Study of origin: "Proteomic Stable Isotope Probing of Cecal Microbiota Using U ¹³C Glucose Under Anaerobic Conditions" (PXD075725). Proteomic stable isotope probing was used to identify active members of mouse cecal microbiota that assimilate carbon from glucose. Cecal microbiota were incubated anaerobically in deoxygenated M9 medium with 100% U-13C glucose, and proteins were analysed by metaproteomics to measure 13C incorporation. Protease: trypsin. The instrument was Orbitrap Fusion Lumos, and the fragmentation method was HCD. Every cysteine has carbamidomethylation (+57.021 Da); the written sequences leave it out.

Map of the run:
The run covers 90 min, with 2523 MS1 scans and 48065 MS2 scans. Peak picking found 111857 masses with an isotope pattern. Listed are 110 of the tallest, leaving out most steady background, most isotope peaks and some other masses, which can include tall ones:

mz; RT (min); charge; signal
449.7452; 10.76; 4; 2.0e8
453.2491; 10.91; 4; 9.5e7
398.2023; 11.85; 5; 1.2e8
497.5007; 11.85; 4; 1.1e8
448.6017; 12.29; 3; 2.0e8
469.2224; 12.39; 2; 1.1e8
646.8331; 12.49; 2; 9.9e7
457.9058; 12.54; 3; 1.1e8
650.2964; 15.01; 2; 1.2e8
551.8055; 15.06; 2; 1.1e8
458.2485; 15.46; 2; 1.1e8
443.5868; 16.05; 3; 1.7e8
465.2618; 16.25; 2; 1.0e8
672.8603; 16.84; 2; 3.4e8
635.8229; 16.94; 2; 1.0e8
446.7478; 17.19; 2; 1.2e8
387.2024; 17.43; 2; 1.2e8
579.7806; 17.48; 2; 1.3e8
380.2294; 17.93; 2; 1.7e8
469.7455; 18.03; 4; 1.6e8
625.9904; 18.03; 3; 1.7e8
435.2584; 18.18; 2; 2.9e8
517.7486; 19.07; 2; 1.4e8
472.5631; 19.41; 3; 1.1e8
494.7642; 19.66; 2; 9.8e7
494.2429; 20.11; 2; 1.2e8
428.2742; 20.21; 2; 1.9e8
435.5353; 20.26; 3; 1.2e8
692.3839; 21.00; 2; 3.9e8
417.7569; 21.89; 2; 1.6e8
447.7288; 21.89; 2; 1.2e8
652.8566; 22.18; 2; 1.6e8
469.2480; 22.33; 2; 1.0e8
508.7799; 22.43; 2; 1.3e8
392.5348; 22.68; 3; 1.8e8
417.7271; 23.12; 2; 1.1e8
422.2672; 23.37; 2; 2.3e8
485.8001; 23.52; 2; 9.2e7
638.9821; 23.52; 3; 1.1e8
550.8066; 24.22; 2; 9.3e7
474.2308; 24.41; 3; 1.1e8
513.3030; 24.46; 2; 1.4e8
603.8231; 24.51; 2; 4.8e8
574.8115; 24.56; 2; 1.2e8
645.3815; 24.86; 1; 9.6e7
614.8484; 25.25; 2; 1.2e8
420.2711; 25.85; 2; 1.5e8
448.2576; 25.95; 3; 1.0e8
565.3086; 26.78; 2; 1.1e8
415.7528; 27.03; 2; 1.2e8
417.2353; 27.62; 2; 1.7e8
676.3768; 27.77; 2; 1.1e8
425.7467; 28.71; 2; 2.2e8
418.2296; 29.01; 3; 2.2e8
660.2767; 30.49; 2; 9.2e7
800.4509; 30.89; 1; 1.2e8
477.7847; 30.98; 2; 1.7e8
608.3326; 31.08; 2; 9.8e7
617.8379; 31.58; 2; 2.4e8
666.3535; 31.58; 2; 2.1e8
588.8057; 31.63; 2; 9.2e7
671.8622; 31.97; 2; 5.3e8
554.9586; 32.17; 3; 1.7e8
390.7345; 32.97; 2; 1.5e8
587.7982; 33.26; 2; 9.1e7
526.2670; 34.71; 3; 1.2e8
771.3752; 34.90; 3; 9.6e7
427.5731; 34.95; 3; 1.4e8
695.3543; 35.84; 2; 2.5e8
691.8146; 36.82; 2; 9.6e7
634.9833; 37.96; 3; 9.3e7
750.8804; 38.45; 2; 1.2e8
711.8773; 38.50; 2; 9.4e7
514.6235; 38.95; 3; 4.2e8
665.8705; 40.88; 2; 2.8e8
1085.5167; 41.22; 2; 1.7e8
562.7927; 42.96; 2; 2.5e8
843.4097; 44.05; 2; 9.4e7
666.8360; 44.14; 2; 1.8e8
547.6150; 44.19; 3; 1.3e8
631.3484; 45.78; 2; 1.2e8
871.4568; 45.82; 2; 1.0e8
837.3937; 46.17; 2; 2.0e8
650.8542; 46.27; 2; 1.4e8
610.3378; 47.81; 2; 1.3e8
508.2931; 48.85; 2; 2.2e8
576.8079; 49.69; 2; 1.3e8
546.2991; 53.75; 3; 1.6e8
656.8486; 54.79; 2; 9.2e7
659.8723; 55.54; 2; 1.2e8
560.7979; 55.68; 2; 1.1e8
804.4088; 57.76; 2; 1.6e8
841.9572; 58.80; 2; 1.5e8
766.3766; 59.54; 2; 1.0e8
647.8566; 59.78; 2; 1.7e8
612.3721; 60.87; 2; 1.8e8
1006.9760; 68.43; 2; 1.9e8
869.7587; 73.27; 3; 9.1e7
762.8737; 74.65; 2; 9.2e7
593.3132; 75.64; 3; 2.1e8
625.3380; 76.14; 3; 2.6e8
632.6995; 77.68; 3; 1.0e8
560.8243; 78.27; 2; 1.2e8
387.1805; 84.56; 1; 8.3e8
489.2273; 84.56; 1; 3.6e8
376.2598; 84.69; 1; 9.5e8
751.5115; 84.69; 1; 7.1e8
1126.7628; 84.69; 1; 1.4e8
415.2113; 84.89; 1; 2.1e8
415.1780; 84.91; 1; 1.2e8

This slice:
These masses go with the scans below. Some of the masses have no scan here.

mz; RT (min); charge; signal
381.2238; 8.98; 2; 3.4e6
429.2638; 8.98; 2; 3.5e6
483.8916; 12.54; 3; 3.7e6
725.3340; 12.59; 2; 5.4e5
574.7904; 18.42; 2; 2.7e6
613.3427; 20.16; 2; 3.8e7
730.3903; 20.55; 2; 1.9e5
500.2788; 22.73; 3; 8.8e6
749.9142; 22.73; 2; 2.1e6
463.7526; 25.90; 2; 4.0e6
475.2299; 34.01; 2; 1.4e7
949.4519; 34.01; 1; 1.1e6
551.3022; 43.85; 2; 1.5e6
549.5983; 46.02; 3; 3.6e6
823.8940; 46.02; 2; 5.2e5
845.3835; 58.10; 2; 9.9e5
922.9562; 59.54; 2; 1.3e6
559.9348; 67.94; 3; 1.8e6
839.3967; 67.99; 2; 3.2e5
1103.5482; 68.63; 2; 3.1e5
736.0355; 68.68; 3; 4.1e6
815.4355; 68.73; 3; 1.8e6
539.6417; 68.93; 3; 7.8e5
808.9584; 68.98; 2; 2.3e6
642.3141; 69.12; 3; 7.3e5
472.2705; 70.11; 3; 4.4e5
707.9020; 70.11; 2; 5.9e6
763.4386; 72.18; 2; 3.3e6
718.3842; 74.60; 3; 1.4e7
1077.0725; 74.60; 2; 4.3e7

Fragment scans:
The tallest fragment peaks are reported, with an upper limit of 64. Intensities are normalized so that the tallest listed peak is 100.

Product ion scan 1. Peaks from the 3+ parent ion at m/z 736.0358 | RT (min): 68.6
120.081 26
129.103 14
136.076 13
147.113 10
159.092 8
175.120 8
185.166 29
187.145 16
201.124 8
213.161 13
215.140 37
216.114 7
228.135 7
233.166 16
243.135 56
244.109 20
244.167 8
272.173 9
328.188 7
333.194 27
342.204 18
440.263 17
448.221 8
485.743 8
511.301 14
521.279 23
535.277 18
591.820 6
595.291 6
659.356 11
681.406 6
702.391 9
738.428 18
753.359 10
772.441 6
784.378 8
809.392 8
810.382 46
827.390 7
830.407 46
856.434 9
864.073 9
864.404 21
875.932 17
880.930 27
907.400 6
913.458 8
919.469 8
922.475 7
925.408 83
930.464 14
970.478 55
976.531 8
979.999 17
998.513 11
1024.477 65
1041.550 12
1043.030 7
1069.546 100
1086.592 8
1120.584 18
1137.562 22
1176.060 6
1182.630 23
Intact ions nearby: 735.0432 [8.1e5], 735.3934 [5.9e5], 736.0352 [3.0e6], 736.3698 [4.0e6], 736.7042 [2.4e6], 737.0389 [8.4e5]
What it could be:
1. FLGGHGSSLGGVIVDGGTFDWK: highly likely, 90%
2. FIGGHGSSLGGVIVDGGTFDWK: less likely, 10%
I/L variants: identical fragment masses.
Peak assignments for the leading candidate: F immonium (120.081) | y1-H2O (129.103) | y1 (147.113) | W immonium (159.092) | internal VI-CO (185.166) | internal SL (201.124) | internal VI (213.161) | internal LGG (228.135) | a2 (233.166) | internal IVD (328.188) | y2 (333.194) | y3 (448.221) | b11^2 (485.743) | b12^2 (535.277) | b13^2 (591.820) | y4 (595.291) | y6 (753.359) | y7 (810.382) | b9 (856.434) | y8-H2O (907.400) | b10 (913.458) | y8 (925.408) | b11 (970.478) | y9 (1024.477) | a12 (1041.550) | b12 (1069.546) | y10 (1137.562) | b13 (1182.630)

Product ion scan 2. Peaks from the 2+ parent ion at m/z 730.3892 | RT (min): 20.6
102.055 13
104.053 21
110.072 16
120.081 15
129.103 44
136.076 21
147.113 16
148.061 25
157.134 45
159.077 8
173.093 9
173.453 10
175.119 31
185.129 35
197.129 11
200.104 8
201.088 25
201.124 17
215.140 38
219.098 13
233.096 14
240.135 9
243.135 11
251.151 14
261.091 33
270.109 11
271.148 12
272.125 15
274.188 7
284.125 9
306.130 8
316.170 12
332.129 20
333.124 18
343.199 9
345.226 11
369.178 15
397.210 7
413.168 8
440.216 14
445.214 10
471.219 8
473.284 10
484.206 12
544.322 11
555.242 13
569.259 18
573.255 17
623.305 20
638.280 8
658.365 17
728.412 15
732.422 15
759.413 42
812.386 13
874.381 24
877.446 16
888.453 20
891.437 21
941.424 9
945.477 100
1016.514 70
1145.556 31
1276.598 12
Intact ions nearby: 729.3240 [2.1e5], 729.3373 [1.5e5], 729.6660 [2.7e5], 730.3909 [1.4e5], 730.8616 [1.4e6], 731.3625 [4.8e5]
What it could be: none found

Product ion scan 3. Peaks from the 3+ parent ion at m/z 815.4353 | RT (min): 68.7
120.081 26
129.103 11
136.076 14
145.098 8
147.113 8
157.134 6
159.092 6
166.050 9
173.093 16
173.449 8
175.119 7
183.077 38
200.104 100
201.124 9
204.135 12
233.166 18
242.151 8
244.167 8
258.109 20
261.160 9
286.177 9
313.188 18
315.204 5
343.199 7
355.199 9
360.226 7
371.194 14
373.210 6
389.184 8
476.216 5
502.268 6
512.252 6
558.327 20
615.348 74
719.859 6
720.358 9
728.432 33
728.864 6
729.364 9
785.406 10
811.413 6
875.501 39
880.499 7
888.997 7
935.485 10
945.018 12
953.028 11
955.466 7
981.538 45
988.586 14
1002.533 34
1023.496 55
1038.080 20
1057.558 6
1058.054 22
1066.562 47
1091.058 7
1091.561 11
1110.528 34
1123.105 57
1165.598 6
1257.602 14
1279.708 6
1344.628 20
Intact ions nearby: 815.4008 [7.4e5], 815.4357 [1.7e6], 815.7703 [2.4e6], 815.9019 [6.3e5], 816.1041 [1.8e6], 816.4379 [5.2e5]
What it could be:
1. AQIQDENRPIGSFLFLGPTGVGK: almost certain, 99%
Peak assignments: F immonium (120.081) | y1-H2O (129.103) | y1 (147.113) | b2-NH3 (183.077) | b2 (200.104) | y2 (204.135) | internal FL-CO (233.166) | internal QI (242.151) | internal FL (261.160) | y3-NH3 (286.177) | b3 (313.188) | y4-NH3 (343.199) | internal PIGS (355.199) | y4 (360.226) | internal PIGSF (502.268) | y6 (558.327) | y7 (615.348) | b13-H2O^2 (719.859) | b13-NH3^2 (720.358) | y8 (728.432) | b13^2 (728.864) | b13^2 iso1 (729.364) | b14^2 (785.406) | y9 (875.501) | y17^2 (880.499) | b17-NH3^2 (935.485) | y18^2 (945.018) | b8 (955.466) | y10 (988.586) | y19^2 (1002.533) | y20-H2O^2 (1057.558) | y20-NH3^2 (1058.054) | y20^2 (1066.562) | y21^2 (1123.105) | b10 (1165.598) | y13 (1279.708)

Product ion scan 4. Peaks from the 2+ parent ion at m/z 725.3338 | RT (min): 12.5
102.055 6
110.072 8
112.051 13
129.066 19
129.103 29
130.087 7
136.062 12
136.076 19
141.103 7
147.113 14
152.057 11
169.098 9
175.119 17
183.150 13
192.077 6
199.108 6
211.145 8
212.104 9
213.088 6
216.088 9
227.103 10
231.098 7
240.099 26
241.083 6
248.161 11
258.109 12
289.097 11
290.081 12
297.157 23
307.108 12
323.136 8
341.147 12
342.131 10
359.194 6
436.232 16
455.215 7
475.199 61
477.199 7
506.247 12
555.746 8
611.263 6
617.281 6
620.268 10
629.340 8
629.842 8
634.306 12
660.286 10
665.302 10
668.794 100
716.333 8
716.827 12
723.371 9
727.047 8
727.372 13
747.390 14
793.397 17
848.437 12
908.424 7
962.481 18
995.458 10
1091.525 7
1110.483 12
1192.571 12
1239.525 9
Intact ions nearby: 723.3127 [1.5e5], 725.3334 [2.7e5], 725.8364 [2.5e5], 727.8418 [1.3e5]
What it could be:
1. LPEDSDKNDNFR: almost certain, 99%
Peak assignments: E immonium (102.055) | y1 (175.119) | a2 (183.150) | b2 (211.145) | internal PED (342.131) | y3 (436.232) | b4 (455.215) | y9^2 (555.746) | y10-H2O^2 (611.263) | y10^2 (620.268) | y11-NH3^2 (660.286) | y5 (665.302) | y11^2 (668.794) | parent-H2O^2 (716.333) | parent-NH3^2 (716.827) | y6 (793.397) | y7 (908.424) | y8 (995.458) | y9 (1110.483) | y10 (1239.525)

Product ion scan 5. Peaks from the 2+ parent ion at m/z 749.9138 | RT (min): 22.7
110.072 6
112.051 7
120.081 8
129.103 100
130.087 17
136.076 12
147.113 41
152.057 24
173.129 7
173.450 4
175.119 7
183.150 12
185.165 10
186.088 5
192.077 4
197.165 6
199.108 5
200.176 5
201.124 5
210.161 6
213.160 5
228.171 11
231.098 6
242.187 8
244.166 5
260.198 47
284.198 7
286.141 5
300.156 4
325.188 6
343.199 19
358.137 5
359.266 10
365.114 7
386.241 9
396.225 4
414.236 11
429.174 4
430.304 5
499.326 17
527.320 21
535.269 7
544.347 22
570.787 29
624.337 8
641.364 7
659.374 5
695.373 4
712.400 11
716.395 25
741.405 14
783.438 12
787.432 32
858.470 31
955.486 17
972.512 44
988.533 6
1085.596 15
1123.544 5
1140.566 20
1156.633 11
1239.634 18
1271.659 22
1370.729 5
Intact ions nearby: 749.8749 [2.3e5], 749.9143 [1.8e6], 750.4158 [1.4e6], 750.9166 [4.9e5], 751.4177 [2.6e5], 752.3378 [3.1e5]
What it could be:
1. KVDALNAAGDNAVIK: almost certain, 99%
Peak assignments: y1-H2O (129.103) | y1-NH3 (130.087) | y1 (147.113) | internal VI-CO (185.165) | internal NA (186.088) | a2 (200.176) | b2-H2O (210.161) | internal VI (213.160) | b2 (228.171) | y2-H2O (242.187) | y2 (260.198) | internal AVI (284.198) | internal VDA (286.141) | internal DAL (300.156) | b3-H2O (325.188) | b3 (343.199) | internal AGDN (358.137) | y3 (359.266) | a4 (386.241) | b4-H2O (396.225) | b4 (414.236) | y4 (430.304) | a5 (499.326) | b5 (527.320) | b11^2 (535.269) | y5 (544.347) | b12^2 (570.787) | b6-NH3 (624.337) | b6 (641.364) | y6 (659.374) | b7-NH3 (695.373) | b7 (712.400) | y7 (716.395) | parent-NH3^2 (741.405) | b8 (783.438) | y8 (787.432) | y9 (858.470) | b10 (955.486) | y10 (972.512) | y11 (1085.596) | b12-NH3 (1123.544) | b12 (1140.566) | y12 (1156.633) | b13 (1239.634) | y13 (1271.659) | y14 (1370.729)

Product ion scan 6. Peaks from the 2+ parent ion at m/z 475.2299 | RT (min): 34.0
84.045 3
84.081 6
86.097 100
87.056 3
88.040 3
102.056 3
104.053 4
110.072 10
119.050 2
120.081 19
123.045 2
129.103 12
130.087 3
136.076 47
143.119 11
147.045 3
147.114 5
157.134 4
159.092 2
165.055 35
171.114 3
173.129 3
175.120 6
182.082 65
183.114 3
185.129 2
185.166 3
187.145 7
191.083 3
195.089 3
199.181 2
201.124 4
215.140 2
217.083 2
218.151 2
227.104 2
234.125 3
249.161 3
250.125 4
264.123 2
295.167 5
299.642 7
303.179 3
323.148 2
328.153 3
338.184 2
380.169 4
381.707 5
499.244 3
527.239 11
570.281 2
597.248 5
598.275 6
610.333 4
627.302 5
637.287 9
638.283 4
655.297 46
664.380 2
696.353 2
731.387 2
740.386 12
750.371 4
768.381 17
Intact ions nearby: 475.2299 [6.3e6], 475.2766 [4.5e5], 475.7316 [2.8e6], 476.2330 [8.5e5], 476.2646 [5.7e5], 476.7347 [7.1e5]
What it could be:
1. HGQGFAGLY: almost certain, 99%
Peak assignments: Q-NH3 immonium (84.045) | L/I immonium (86.097) | H immonium (110.072) | F immonium (120.081) | Y immonium (136.076) | internal GL-CO (143.119) | internal GL (171.114) | y1 (182.082) | b2 (195.089) | b5^2 (264.123) | y2 (295.167) | b6^2 (299.642) | b3 (323.148) | b7^2 (328.153) | b4 (380.169) | a5 (499.244) | b5 (527.239) | a6 (570.281) | b6 (598.275) | a7 (627.302) | b7-H2O (637.287) | b7 (655.297) | a8 (740.386) | b8-H2O (750.371) | b8 (768.381)

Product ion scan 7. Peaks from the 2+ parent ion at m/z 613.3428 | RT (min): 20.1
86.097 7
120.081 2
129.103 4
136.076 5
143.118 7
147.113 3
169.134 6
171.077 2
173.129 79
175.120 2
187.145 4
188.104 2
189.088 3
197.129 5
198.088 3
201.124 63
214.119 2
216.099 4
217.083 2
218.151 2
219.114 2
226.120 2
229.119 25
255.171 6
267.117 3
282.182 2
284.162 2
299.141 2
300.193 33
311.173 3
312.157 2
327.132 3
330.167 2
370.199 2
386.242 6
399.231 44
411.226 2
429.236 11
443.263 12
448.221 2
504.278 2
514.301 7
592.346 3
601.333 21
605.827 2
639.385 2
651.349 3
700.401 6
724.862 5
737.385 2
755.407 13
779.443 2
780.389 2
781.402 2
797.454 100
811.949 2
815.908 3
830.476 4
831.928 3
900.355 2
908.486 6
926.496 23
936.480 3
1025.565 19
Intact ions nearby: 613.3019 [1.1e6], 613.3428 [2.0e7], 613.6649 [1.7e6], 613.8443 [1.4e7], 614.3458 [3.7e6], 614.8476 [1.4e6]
What it could be:
1. SIVEPVSAGPAAK: almost certain, 99%
Peak assignments: L/I immonium (86.097) | y1-H2O (129.103) | y1 (147.113) | internal PV-CO (169.134) | a2 (173.129) | internal PV (197.129) | internal SAG-H2O (198.088) | b2 (201.124) | internal SAG (216.099) | y2 (218.151) | internal AGP (226.120) | internal VE (229.119) | b3-H2O (282.182) | internal PVS (284.162) | b3 (300.193) | y4 (386.242) | y9^2 (399.231) | b4-H2O (411.226) | b4 (429.236) | y5 (443.263) | y11-H2O^2 (504.278) | y6 (514.301) | y7 (601.333) | y8 (700.401) | y9-H2O (779.443) | y9 (797.454) | y10-H2O (908.486) | y10 (926.496) | y11 (1025.565)

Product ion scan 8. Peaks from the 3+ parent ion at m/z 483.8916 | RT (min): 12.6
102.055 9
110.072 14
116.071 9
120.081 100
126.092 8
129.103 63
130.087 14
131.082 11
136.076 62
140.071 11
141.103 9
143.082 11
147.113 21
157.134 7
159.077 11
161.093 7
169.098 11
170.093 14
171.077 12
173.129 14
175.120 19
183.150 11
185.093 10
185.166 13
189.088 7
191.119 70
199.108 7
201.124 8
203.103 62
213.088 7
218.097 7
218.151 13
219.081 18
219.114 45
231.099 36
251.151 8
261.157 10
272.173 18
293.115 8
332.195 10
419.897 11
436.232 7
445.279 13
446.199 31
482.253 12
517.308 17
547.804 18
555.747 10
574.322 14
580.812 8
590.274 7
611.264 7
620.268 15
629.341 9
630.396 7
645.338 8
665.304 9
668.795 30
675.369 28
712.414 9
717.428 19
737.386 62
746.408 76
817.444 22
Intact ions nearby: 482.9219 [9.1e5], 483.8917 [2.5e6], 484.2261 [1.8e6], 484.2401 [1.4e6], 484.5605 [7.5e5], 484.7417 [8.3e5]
The same neutral mass as scan 4, in a different charge state and at about the same time. Recurring here: that scan's y1, y3, y5, y9^2, y10^2 and y11^2.
What it could be:
1. LPEDSDKNDNFR: almost certain, 99%
Peak assignments: E immonium (102.055) | F immonium (120.081) | y1 (175.120) | a2 (183.150) | y3 (436.232) | y7-NH3^2 (446.199) | y9^2 (555.747) | y10-H2O^2 (611.264) | y10^2 (620.268) | y5 (665.304) | y11^2 (668.795)

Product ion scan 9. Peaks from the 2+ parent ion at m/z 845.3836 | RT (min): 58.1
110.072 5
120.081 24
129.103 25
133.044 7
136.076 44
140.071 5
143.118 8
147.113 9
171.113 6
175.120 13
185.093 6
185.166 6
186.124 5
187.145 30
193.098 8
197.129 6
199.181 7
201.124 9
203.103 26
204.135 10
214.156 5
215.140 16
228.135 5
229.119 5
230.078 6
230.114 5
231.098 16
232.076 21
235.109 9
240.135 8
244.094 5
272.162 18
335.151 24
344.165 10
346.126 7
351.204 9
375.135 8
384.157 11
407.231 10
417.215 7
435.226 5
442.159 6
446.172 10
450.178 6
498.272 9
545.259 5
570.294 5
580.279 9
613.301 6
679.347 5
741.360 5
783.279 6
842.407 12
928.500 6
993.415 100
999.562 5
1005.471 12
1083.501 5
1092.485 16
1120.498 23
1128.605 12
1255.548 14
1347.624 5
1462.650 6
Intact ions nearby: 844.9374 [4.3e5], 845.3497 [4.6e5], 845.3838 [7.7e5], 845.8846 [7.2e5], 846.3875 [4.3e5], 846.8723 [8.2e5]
What it could be:
1. TLGYYVPLSMDDCR: almost certain, 99%
Peak assignments: C(cam) immonium (133.044) | Y immonium (136.076) | internal LG-CO (143.118) | internal LG (171.113) | y1 (175.120) | a2 (187.145) | b2-H2O (197.129) | internal LS (201.124) | b2 (215.140) | b3 (272.162) | y2 (335.151) | internal GYY (384.157) | a4 (407.231) | b4-H2O (417.215) | b4 (435.226) | y3 (450.178) | b5-H2O (580.279) | b6-H2O (679.347) | y6 (783.279) | y8 (993.415) | y9 (1092.485) | y10 (1255.548)

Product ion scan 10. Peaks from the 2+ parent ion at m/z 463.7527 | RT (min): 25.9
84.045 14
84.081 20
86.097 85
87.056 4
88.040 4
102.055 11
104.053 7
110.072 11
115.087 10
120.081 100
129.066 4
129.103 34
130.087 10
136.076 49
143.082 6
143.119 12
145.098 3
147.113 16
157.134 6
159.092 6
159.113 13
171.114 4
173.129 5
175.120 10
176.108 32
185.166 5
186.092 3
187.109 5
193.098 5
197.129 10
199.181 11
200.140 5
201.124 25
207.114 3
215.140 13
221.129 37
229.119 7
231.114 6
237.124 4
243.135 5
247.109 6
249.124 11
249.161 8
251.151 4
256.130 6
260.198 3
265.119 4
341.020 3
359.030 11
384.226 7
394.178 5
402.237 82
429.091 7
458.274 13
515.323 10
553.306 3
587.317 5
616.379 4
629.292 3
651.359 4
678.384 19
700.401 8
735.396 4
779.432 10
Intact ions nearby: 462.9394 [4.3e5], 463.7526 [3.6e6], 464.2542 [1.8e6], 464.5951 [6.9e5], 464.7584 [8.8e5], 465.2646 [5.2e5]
What it could be:
1. FTYIPGTK: almost certain, 99%
Peak assignments: K-NH3 immonium (84.081) | L/I immonium (86.097) | F immonium (120.081) | y1-H2O (129.103) | y1-NH3 (130.087) | Y immonium (136.076) | y1 (147.113) | a2 (221.129) | b2-H2O (231.114) | internal TY-CO (237.124) | internal TY-H2O (247.109) | b2 (249.124) | y5-H2O^2 (249.161) | internal PGT (256.130) | internal TY (265.119) | y4-H2O (384.226) | b3-H2O (394.178) | y4 (402.237) | y5 (515.323) | y6 (678.384) | y7 (779.432)

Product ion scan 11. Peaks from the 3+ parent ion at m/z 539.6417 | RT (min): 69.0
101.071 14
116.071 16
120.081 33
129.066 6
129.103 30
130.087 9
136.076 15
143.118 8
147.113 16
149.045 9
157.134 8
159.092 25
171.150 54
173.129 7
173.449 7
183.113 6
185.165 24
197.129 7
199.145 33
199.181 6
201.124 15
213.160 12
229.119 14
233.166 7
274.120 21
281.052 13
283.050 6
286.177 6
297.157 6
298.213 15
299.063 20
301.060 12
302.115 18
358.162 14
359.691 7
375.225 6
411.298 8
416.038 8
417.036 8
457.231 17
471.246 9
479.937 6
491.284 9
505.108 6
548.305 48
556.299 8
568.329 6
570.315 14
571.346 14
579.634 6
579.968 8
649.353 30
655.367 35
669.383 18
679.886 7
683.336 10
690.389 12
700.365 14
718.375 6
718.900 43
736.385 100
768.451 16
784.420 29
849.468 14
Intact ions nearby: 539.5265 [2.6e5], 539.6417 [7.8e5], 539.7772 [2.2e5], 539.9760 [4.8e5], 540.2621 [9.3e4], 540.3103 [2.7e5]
What it could be:
1. VVVIEDLISTGGSSLK: almost certain, 98%
Peak assignments: y1-H2O (129.103) | y1-NH3 (130.087) | y1 (147.113) | a2 (171.150) | b2 (199.145) | b3 (298.213) | internal IED (358.162) | y8-H2O^2 (359.691) | b4 (411.298) | internal VIED (457.231) | internal IEDL (471.246) | y5 (491.284) | y6 (548.305) | y7 (649.353) | b6 (655.367) | y8-H2O (718.375) | y8 (736.385) | b7 (768.451) | y9 (849.468)

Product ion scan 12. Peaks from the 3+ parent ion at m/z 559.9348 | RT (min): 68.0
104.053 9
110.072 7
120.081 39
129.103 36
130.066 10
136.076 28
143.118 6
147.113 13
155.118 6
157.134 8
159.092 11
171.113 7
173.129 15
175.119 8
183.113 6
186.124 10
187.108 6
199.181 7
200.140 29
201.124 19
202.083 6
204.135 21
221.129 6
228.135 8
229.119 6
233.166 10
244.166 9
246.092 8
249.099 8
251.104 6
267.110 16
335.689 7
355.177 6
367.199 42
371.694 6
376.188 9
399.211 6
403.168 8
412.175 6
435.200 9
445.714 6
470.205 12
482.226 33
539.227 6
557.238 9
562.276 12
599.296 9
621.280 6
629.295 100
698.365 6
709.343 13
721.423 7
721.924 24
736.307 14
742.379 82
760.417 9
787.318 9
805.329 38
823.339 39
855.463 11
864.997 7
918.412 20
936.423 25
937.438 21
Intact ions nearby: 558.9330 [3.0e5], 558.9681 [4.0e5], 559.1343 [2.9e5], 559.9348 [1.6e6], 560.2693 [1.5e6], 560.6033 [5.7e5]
What it could be:
1. EHPAWDSLLFDYGK: almost certain, 99%
Peak assignments: H immonium (110.072) | F immonium (120.081) | y1-H2O (129.103) | Y immonium (136.076) | y1 (147.113) | W immonium (159.092) | internal SL-CO (173.129) | internal SL-H2O (183.113) | y2-H2O (186.124) | y2-NH3 (187.108) | internal SL (201.124) | y2 (204.135) | b2-H2O (249.099) | b2 (267.110) | internal PAW (355.177) | y3 (367.199) | y6^2 (371.694) | internal LFD (376.188) | b7-H2O^2 (403.168) | b7^2 (412.175) | b4 (435.200) | internal PAWD (470.205) | y4 (482.226) | internal PAWDS (557.238) | b5 (621.280) | y5 (629.295) | b6 (736.307) | y6 (742.379) | b7-H2O (805.329) | b7 (823.339) | y7 (855.463) | b8-H2O (918.412) | b8 (936.423)

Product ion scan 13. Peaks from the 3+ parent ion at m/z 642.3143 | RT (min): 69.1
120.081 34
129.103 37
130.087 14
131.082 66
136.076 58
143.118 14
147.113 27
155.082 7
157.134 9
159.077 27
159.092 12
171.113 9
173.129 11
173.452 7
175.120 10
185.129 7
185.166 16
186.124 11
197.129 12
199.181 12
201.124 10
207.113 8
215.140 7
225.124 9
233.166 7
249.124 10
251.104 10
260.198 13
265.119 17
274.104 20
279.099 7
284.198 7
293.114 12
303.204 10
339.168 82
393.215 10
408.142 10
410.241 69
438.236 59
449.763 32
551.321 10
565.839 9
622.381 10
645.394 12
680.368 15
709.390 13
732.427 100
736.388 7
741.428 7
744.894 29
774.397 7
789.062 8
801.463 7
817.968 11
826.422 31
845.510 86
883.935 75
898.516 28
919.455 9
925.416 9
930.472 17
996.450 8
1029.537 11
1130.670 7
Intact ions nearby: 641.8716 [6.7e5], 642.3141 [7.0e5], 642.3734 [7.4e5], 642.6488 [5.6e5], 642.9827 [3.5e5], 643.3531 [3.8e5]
What it could be:
1. SADYELDRDAWTELLK: highly likely, 90%
Peak assignments: y1-H2O (129.103) | y1-NH3 (130.087) | a2 (131.082) | Y immonium (136.076) | y1 (147.113) | b2 (159.077) | W immonium (159.092) | y2 (260.198) | b3 (274.104) | internal DYE (408.142) | y11^2 (680.368) | y12^2 (744.894) | y13^2 (826.422) | y14^2 (883.935) | y15^2 (919.455)

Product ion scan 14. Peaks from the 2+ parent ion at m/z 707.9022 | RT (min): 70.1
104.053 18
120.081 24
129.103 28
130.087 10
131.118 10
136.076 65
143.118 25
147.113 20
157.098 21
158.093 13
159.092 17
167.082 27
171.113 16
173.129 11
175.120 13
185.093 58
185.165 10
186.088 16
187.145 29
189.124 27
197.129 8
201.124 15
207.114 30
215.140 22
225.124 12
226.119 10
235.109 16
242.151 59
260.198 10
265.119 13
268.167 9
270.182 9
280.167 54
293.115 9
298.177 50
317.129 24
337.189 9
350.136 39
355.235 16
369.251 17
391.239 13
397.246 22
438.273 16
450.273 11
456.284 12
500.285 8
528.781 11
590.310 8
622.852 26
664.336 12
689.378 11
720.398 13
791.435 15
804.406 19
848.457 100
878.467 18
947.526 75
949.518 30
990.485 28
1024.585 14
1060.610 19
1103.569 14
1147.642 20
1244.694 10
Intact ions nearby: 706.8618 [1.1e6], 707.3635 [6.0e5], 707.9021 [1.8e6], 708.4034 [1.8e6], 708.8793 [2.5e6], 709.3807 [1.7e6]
What it could be:
1. VAPSIVGASLEMLK: almost certain, 99%
Peak assignments: M immonium (104.053) | y1-H2O (129.103) | y1-NH3 (130.087) | a2 (143.118) | y1 (147.113) | b2 (171.113) | y2 (260.198) | b3 (268.167) | internal IVG (270.182) | internal PSI-H2O (280.167) | internal PSI (298.177) | b4-H2O (337.189) | y3 (391.239) | internal PSIV (397.246) | b5-H2O (450.273) | y12^2 (622.852) | y6 (720.398) | y7 (791.435) | y8 (848.457) | y9 (947.526) | y10 (1060.610) | y11 (1147.642) | y12 (1244.694)

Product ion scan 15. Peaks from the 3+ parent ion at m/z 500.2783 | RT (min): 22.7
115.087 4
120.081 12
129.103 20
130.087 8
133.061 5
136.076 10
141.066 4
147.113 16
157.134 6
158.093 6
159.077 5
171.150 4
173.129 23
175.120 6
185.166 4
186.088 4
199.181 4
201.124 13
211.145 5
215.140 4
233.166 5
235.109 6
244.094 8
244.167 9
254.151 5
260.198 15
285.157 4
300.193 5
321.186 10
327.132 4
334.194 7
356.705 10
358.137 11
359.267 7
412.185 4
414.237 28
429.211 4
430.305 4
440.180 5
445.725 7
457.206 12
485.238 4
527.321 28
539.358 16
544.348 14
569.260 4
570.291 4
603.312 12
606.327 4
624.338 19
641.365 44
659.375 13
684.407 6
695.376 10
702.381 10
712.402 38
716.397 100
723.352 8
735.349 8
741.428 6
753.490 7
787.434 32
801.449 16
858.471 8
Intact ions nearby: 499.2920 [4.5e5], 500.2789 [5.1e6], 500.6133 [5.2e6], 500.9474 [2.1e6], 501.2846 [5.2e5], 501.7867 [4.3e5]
The same neutral mass as scan 5, at another charge and at about the same time. Shared peaks include that scan's y2, y3, y4, y5, y6, y7, y8 and y9.
What it could be:
1. KVDALNAAGDNAVIK: almost certain, 99%
Peak assignments: y1-H2O (129.103) | y1-NH3 (130.087) | y1 (147.113) | internal NA-CO (158.093) | internal NA (186.088) | b2-NH3 (211.145) | internal AGD (244.094) | y2 (260.198) | internal NAV (285.157) | b6^2 (321.186) | b7^2 (356.705) | internal AGDN (358.137) | y3 (359.267) | b4 (414.237) | y4 (430.305) | b5 (527.321) | y5 (544.348) | b6-NH3 (624.338) | b6 (641.365) | y6 (659.375) | a7 (684.407) | b7-NH3 (695.376) | b7 (712.402) | y7 (716.397) | y8 (787.434) | y9 (858.471)

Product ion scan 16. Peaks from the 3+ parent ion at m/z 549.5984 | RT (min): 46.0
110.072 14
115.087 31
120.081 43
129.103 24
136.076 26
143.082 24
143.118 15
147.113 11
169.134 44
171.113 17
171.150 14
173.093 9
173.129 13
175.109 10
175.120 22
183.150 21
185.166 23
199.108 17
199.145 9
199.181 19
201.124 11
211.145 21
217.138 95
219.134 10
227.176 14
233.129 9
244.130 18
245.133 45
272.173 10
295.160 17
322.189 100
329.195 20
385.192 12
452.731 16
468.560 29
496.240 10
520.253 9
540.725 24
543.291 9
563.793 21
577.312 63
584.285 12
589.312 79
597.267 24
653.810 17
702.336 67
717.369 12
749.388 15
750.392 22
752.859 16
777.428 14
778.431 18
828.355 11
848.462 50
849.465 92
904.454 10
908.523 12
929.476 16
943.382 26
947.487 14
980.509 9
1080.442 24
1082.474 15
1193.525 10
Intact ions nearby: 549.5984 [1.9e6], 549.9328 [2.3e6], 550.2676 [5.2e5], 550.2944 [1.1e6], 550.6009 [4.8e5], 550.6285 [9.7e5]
What it could be:
1. AATPIIHDEDFDFR: almost certain, 99%
Peak assignments: H immonium (110.072) | a2 (115.087) | F immonium (120.081) | b2 (143.082) | y1 (175.120) | b3 (244.130) | y2 (322.189) | y11^3 (468.560) | y8^2 (540.725) | y4 (584.285) | y9^2 (597.267) | y10^2 (653.810) | y11^2 (702.336) | y12^2 (752.859) | y6 (828.355) | y7 (943.382) | y8 (1080.442) | y9 (1193.525)

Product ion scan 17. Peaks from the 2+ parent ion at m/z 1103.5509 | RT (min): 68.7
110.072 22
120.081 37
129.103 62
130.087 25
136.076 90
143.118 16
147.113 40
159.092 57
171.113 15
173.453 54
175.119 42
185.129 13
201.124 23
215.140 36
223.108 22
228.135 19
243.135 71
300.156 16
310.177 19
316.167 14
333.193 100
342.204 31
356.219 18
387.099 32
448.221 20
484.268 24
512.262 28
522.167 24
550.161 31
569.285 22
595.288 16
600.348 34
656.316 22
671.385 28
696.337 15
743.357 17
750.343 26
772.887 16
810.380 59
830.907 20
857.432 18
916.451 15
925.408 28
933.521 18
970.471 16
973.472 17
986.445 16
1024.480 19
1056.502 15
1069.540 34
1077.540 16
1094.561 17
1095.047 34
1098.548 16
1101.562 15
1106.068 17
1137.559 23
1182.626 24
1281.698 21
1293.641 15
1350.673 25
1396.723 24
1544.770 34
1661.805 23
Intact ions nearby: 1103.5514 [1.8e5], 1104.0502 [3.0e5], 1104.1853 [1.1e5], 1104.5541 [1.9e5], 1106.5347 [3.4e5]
Same neutral mass as scan 1, at another charge and at about the same time. The peaks in common include scan 1's y1, y2, y3, y4, y7, y8, y9 and y10.
What it could be:
1. FLGGHGSSLGGVIVDGGTFDWK: highly likely, 90%
2. FIGGHGSSLGGVIVDGGTFDWK: less likely, 10%
I/L variants: identical fragment masses.
Peak assignments for the leading candidate: H immonium (110.072) | F immonium (120.081) | y1-H2O (129.103) | y1-NH3 (130.087) | internal LG-CO (143.118) | y1 (147.113) | W immonium (159.092) | internal LG (171.113) | internal SL (201.124) | internal LGG (228.135) | y2-NH3 (316.167) | y2 (333.193) | y3 (448.221) | a5 (484.268) | b5 (512.262) | b6 (569.285) | y4 (595.288) | b7 (656.316) | y5 (696.337) | y7 (810.380) | y18^2 (916.451) | y8 (925.408) | b11 (970.471) | y20^2 (973.472) | y9 (1024.480) | b12 (1069.540) | parent-NH3^2 (1095.047) | y10 (1137.559) | b13 (1182.626) | b14 (1281.698) | y12 (1293.641) | y13 (1350.673) | b15 (1396.723)

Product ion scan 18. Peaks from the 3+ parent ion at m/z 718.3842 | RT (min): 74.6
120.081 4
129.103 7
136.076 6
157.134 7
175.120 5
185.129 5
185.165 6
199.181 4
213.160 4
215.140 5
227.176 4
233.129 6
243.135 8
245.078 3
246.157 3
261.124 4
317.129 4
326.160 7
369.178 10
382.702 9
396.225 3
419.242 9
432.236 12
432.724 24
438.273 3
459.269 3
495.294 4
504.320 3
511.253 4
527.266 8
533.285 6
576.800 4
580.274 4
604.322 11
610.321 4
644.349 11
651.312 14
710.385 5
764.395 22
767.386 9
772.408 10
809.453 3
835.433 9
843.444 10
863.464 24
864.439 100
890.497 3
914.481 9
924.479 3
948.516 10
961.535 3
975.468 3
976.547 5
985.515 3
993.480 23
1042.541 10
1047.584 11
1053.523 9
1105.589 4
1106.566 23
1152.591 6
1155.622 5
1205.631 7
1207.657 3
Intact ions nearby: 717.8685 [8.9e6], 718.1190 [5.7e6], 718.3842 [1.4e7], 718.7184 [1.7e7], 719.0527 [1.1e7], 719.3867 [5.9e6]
What it could be:
1. LAPGVDPNALVIEPYANPFR: almost certain, 99%
Peak assignments: F immonium (120.081) | Y immonium (136.076) | a2 (157.134) | y1 (175.120) | b2 (185.129) | internal LV-CO (185.165) | internal LV (213.160) | internal IE-CO (215.140) | internal PY-CO (233.129) | internal IE (243.135) | internal PY (261.124) | internal PGVD (369.178) | internal PNAL (396.225) | y3 (419.242) | y7^2 (432.724) | b5 (438.273) | internal PNALV (495.294) | y4 (533.285) | internal PGVDPN (580.274) | y5 (604.322) | b8 (764.395) | y6 (767.386) | b9 (835.433) | y7 (864.439) | b10 (948.516) | y8-H2O (975.468) | y8 (993.480) | b11 (1047.584) | y9 (1106.566) | y10 (1205.631)

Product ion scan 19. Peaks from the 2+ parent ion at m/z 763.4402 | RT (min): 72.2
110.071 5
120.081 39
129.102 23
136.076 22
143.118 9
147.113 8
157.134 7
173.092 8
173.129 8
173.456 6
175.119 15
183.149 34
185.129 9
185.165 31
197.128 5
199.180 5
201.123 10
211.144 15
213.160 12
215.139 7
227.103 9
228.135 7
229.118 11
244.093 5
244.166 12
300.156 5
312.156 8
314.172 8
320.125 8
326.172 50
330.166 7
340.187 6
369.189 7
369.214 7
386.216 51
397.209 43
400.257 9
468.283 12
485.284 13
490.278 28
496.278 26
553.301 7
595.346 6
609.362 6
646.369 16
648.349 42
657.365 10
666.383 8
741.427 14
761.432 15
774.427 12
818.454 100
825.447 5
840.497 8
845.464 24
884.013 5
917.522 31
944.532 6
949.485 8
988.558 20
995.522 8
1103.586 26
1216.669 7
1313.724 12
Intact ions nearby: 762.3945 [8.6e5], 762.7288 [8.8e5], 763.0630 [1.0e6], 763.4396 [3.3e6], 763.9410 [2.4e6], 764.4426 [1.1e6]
What it could be:
1. VIPLDAVGIYVPGGR: almost certain, 99%
Peak assignments: Y immonium (136.076) | y1 (175.119) | internal IP-CO (183.149) | a2 (185.165) | internal VP (197.128) | internal LD-CO (201.123) | internal IP (211.144) | b2 (213.160) | internal AVG (228.135) | internal LD (229.118) | internal LDA (300.156) | internal PLD (326.172) | y4-NH3 (369.189) | y4 (386.216) | internal PLDA (397.209) | y5 (485.284) | internal PLDAV (496.278) | internal PLDAVG (553.301) | b6 (609.362) | y6 (648.349) | y13^2 (657.365) | y7 (761.432) | y8 (818.454) | y9 (917.522) | y10 (988.558) | y11 (1103.586) | y12 (1216.669) | y13 (1313.724)
Another precursor seems to contribute: LAEVANNIIDQCVAQGVPFAR/3 at m/z 762.39, with b2 (185.129) | b3 (314.172) | y4 (490.278) | y6 (646.369) | y7 (774.427) | b8 (825.447) | y8 (845.464) | y9 (944.532)

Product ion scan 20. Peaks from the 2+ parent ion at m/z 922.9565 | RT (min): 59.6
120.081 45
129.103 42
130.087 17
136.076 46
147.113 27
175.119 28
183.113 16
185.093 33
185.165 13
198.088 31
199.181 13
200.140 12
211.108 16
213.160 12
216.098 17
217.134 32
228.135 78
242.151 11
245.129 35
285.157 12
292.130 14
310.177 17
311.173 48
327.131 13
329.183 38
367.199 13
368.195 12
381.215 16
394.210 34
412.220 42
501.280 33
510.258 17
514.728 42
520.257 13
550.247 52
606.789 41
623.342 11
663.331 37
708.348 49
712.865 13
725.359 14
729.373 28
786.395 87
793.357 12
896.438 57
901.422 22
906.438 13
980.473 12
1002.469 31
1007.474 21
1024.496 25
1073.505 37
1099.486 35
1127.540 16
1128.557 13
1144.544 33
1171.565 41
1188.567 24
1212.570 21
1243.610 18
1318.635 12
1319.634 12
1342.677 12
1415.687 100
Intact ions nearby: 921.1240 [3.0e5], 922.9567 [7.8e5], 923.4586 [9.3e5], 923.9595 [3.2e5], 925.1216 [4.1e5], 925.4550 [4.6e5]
What it could be:
1. LNTTPFFQGSEIEAYK: almost certain, 99%
Peak assignments: F immonium (120.081) | y1-H2O (129.103) | y1-NH3 (130.087) | Y immonium (136.076) | y1 (147.113) | internal NT-H2O (198.088) | a2 (200.140) | b2-NH3 (211.108) | internal NT (216.098) | internal PF-CO (217.134) | b2 (228.135) | internal PF (245.129) | y2 (310.177) | b3-H2O (311.173) | b3 (329.183) | y3 (381.215) | b4-H2O (412.220) | y4 (510.258) | internal PFFQ (520.257) | y5 (623.342) | y12^2 (708.348) | y8 (896.438) | y9-NH3 (1007.474) | y9 (1024.496) | y10 (1171.565) | y11 (1318.635) | y11 iso1 (1319.634) | y12 (1415.687)

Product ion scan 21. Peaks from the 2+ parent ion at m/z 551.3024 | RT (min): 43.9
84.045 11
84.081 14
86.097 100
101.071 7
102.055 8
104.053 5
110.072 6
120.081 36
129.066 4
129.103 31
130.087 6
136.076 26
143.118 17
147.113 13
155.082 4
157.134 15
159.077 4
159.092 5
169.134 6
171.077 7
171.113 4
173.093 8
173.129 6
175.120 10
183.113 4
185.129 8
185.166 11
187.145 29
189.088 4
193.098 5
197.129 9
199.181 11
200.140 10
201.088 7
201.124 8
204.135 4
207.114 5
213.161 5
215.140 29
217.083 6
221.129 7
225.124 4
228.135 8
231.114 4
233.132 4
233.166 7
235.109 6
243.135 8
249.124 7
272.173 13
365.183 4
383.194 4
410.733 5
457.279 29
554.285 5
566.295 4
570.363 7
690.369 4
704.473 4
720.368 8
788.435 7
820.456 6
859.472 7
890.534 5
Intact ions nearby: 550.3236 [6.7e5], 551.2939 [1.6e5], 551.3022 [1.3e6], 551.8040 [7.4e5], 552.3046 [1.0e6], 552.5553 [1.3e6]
What it could be:
1. ELASMIPGVGK: almost certain, 99%
Peak assignments: E-H2O immonium (84.045) | K-NH3 immonium (84.081) | L/I immonium (86.097) | a1 (102.055) | M immonium (104.053) | y1-H2O (129.103) | y1-NH3 (130.087) | y1 (147.113) | y2 (204.135) | a2 (215.140) | b2-H2O (225.124) | b2 (243.135) | b4-H2O (383.194) | y5 (457.279) | y6 (570.363) | y8 (788.435) | y9 (859.472)

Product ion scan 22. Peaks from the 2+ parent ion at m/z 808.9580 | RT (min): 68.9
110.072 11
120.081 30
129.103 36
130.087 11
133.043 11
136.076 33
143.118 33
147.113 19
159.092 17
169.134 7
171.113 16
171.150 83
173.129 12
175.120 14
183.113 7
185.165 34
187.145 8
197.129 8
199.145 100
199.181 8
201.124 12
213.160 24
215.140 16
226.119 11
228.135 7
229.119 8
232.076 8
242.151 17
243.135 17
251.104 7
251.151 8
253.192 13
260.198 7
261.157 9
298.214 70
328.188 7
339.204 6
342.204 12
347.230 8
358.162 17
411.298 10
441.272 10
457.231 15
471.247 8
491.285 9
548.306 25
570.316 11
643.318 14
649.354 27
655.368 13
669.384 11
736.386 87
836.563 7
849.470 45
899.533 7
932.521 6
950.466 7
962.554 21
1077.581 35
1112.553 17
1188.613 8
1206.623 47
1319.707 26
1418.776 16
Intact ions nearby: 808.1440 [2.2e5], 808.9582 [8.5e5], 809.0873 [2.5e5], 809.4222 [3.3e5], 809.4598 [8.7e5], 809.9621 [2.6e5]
The same neutral mass as scan 11, in a different charge state and at about the same time. Shared peaks include that scan's b4, b6, y1, y5, y6, y7, y8 and y9.
What it could be:
1. VVVIEDLISTGGSSLK: almost certain, 99%
Peak assignments: y1-H2O (129.103) | y1-NH3 (130.087) | y1 (147.113) | a2 (171.150) | internal IS-CO (173.129) | internal IS-H2O (183.113) | internal VI-CO (185.165) | b2 (199.145) | internal IS (201.124) | internal VI (213.160) | internal IE-CO (215.140) | internal DL (229.119) | internal IE (243.135) | y2 (260.198) | b3 (298.214) | internal VIE (342.204) | y3 (347.230) | internal IED (358.162) | b4 (411.298) | internal VVIE (441.272) | internal VIED (457.231) | internal IEDL (471.247) | y5 (491.285) | y6 (548.306) | y7 (649.354) | b6 (655.368) | y8 (736.386) | y9 (849.470) | y10 (962.554) | y11 (1077.581) | y12-H2O (1188.613) | y12 (1206.623) | y13 (1319.707) | y14 (1418.776)

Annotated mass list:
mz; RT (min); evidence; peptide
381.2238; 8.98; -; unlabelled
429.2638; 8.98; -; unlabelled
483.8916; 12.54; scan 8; LPEDSDKNDNFR
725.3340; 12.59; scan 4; LPEDSDKNDNFR
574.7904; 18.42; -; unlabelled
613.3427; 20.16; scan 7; SIVEPVSAGPAAK
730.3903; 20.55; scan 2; unlabelled
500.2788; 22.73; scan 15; KVDALNAAGDNAVIK
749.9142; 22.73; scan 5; KVDALNAAGDNAVIK
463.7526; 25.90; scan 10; FTYIPGTK
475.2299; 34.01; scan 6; HGQGFAGLY
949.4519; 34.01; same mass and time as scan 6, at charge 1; HGQGFAGLY
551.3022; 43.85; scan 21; ELASMIPGVGK
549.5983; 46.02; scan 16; AATPIIHDEDFDFR
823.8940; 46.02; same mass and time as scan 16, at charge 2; AATPIIHDEDFDFR
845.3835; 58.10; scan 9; TLGYYVPLSMDDCR
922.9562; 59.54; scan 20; LNTTPFFQGSEIEAYK
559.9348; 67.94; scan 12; EHPAWDSLLFDYGK
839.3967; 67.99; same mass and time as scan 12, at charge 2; EHPAWDSLLFDYGK
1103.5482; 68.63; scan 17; FLGGHGSSLGGVIVDGGTFDWK
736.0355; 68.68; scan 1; FLGGHGSSLGGVIVDGGTFDWK
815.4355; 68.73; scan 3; AQIQDENRPIGSFLFLGPTGVGK
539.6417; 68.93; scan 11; VVVIEDLISTGGSSLK
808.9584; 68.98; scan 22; VVVIEDLISTGGSSLK
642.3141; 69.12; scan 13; SADYELDRDAWTELLK
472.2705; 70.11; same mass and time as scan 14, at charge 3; VAPSIVGASLEMLK
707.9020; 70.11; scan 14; VAPSIVGASLEMLK
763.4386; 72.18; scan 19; VIPLDAVGIYVPGGR
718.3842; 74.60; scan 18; LAPGVDPNALVIEPYANPFR
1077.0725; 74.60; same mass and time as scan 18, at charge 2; LAPGVDPNALVIEPYANPFR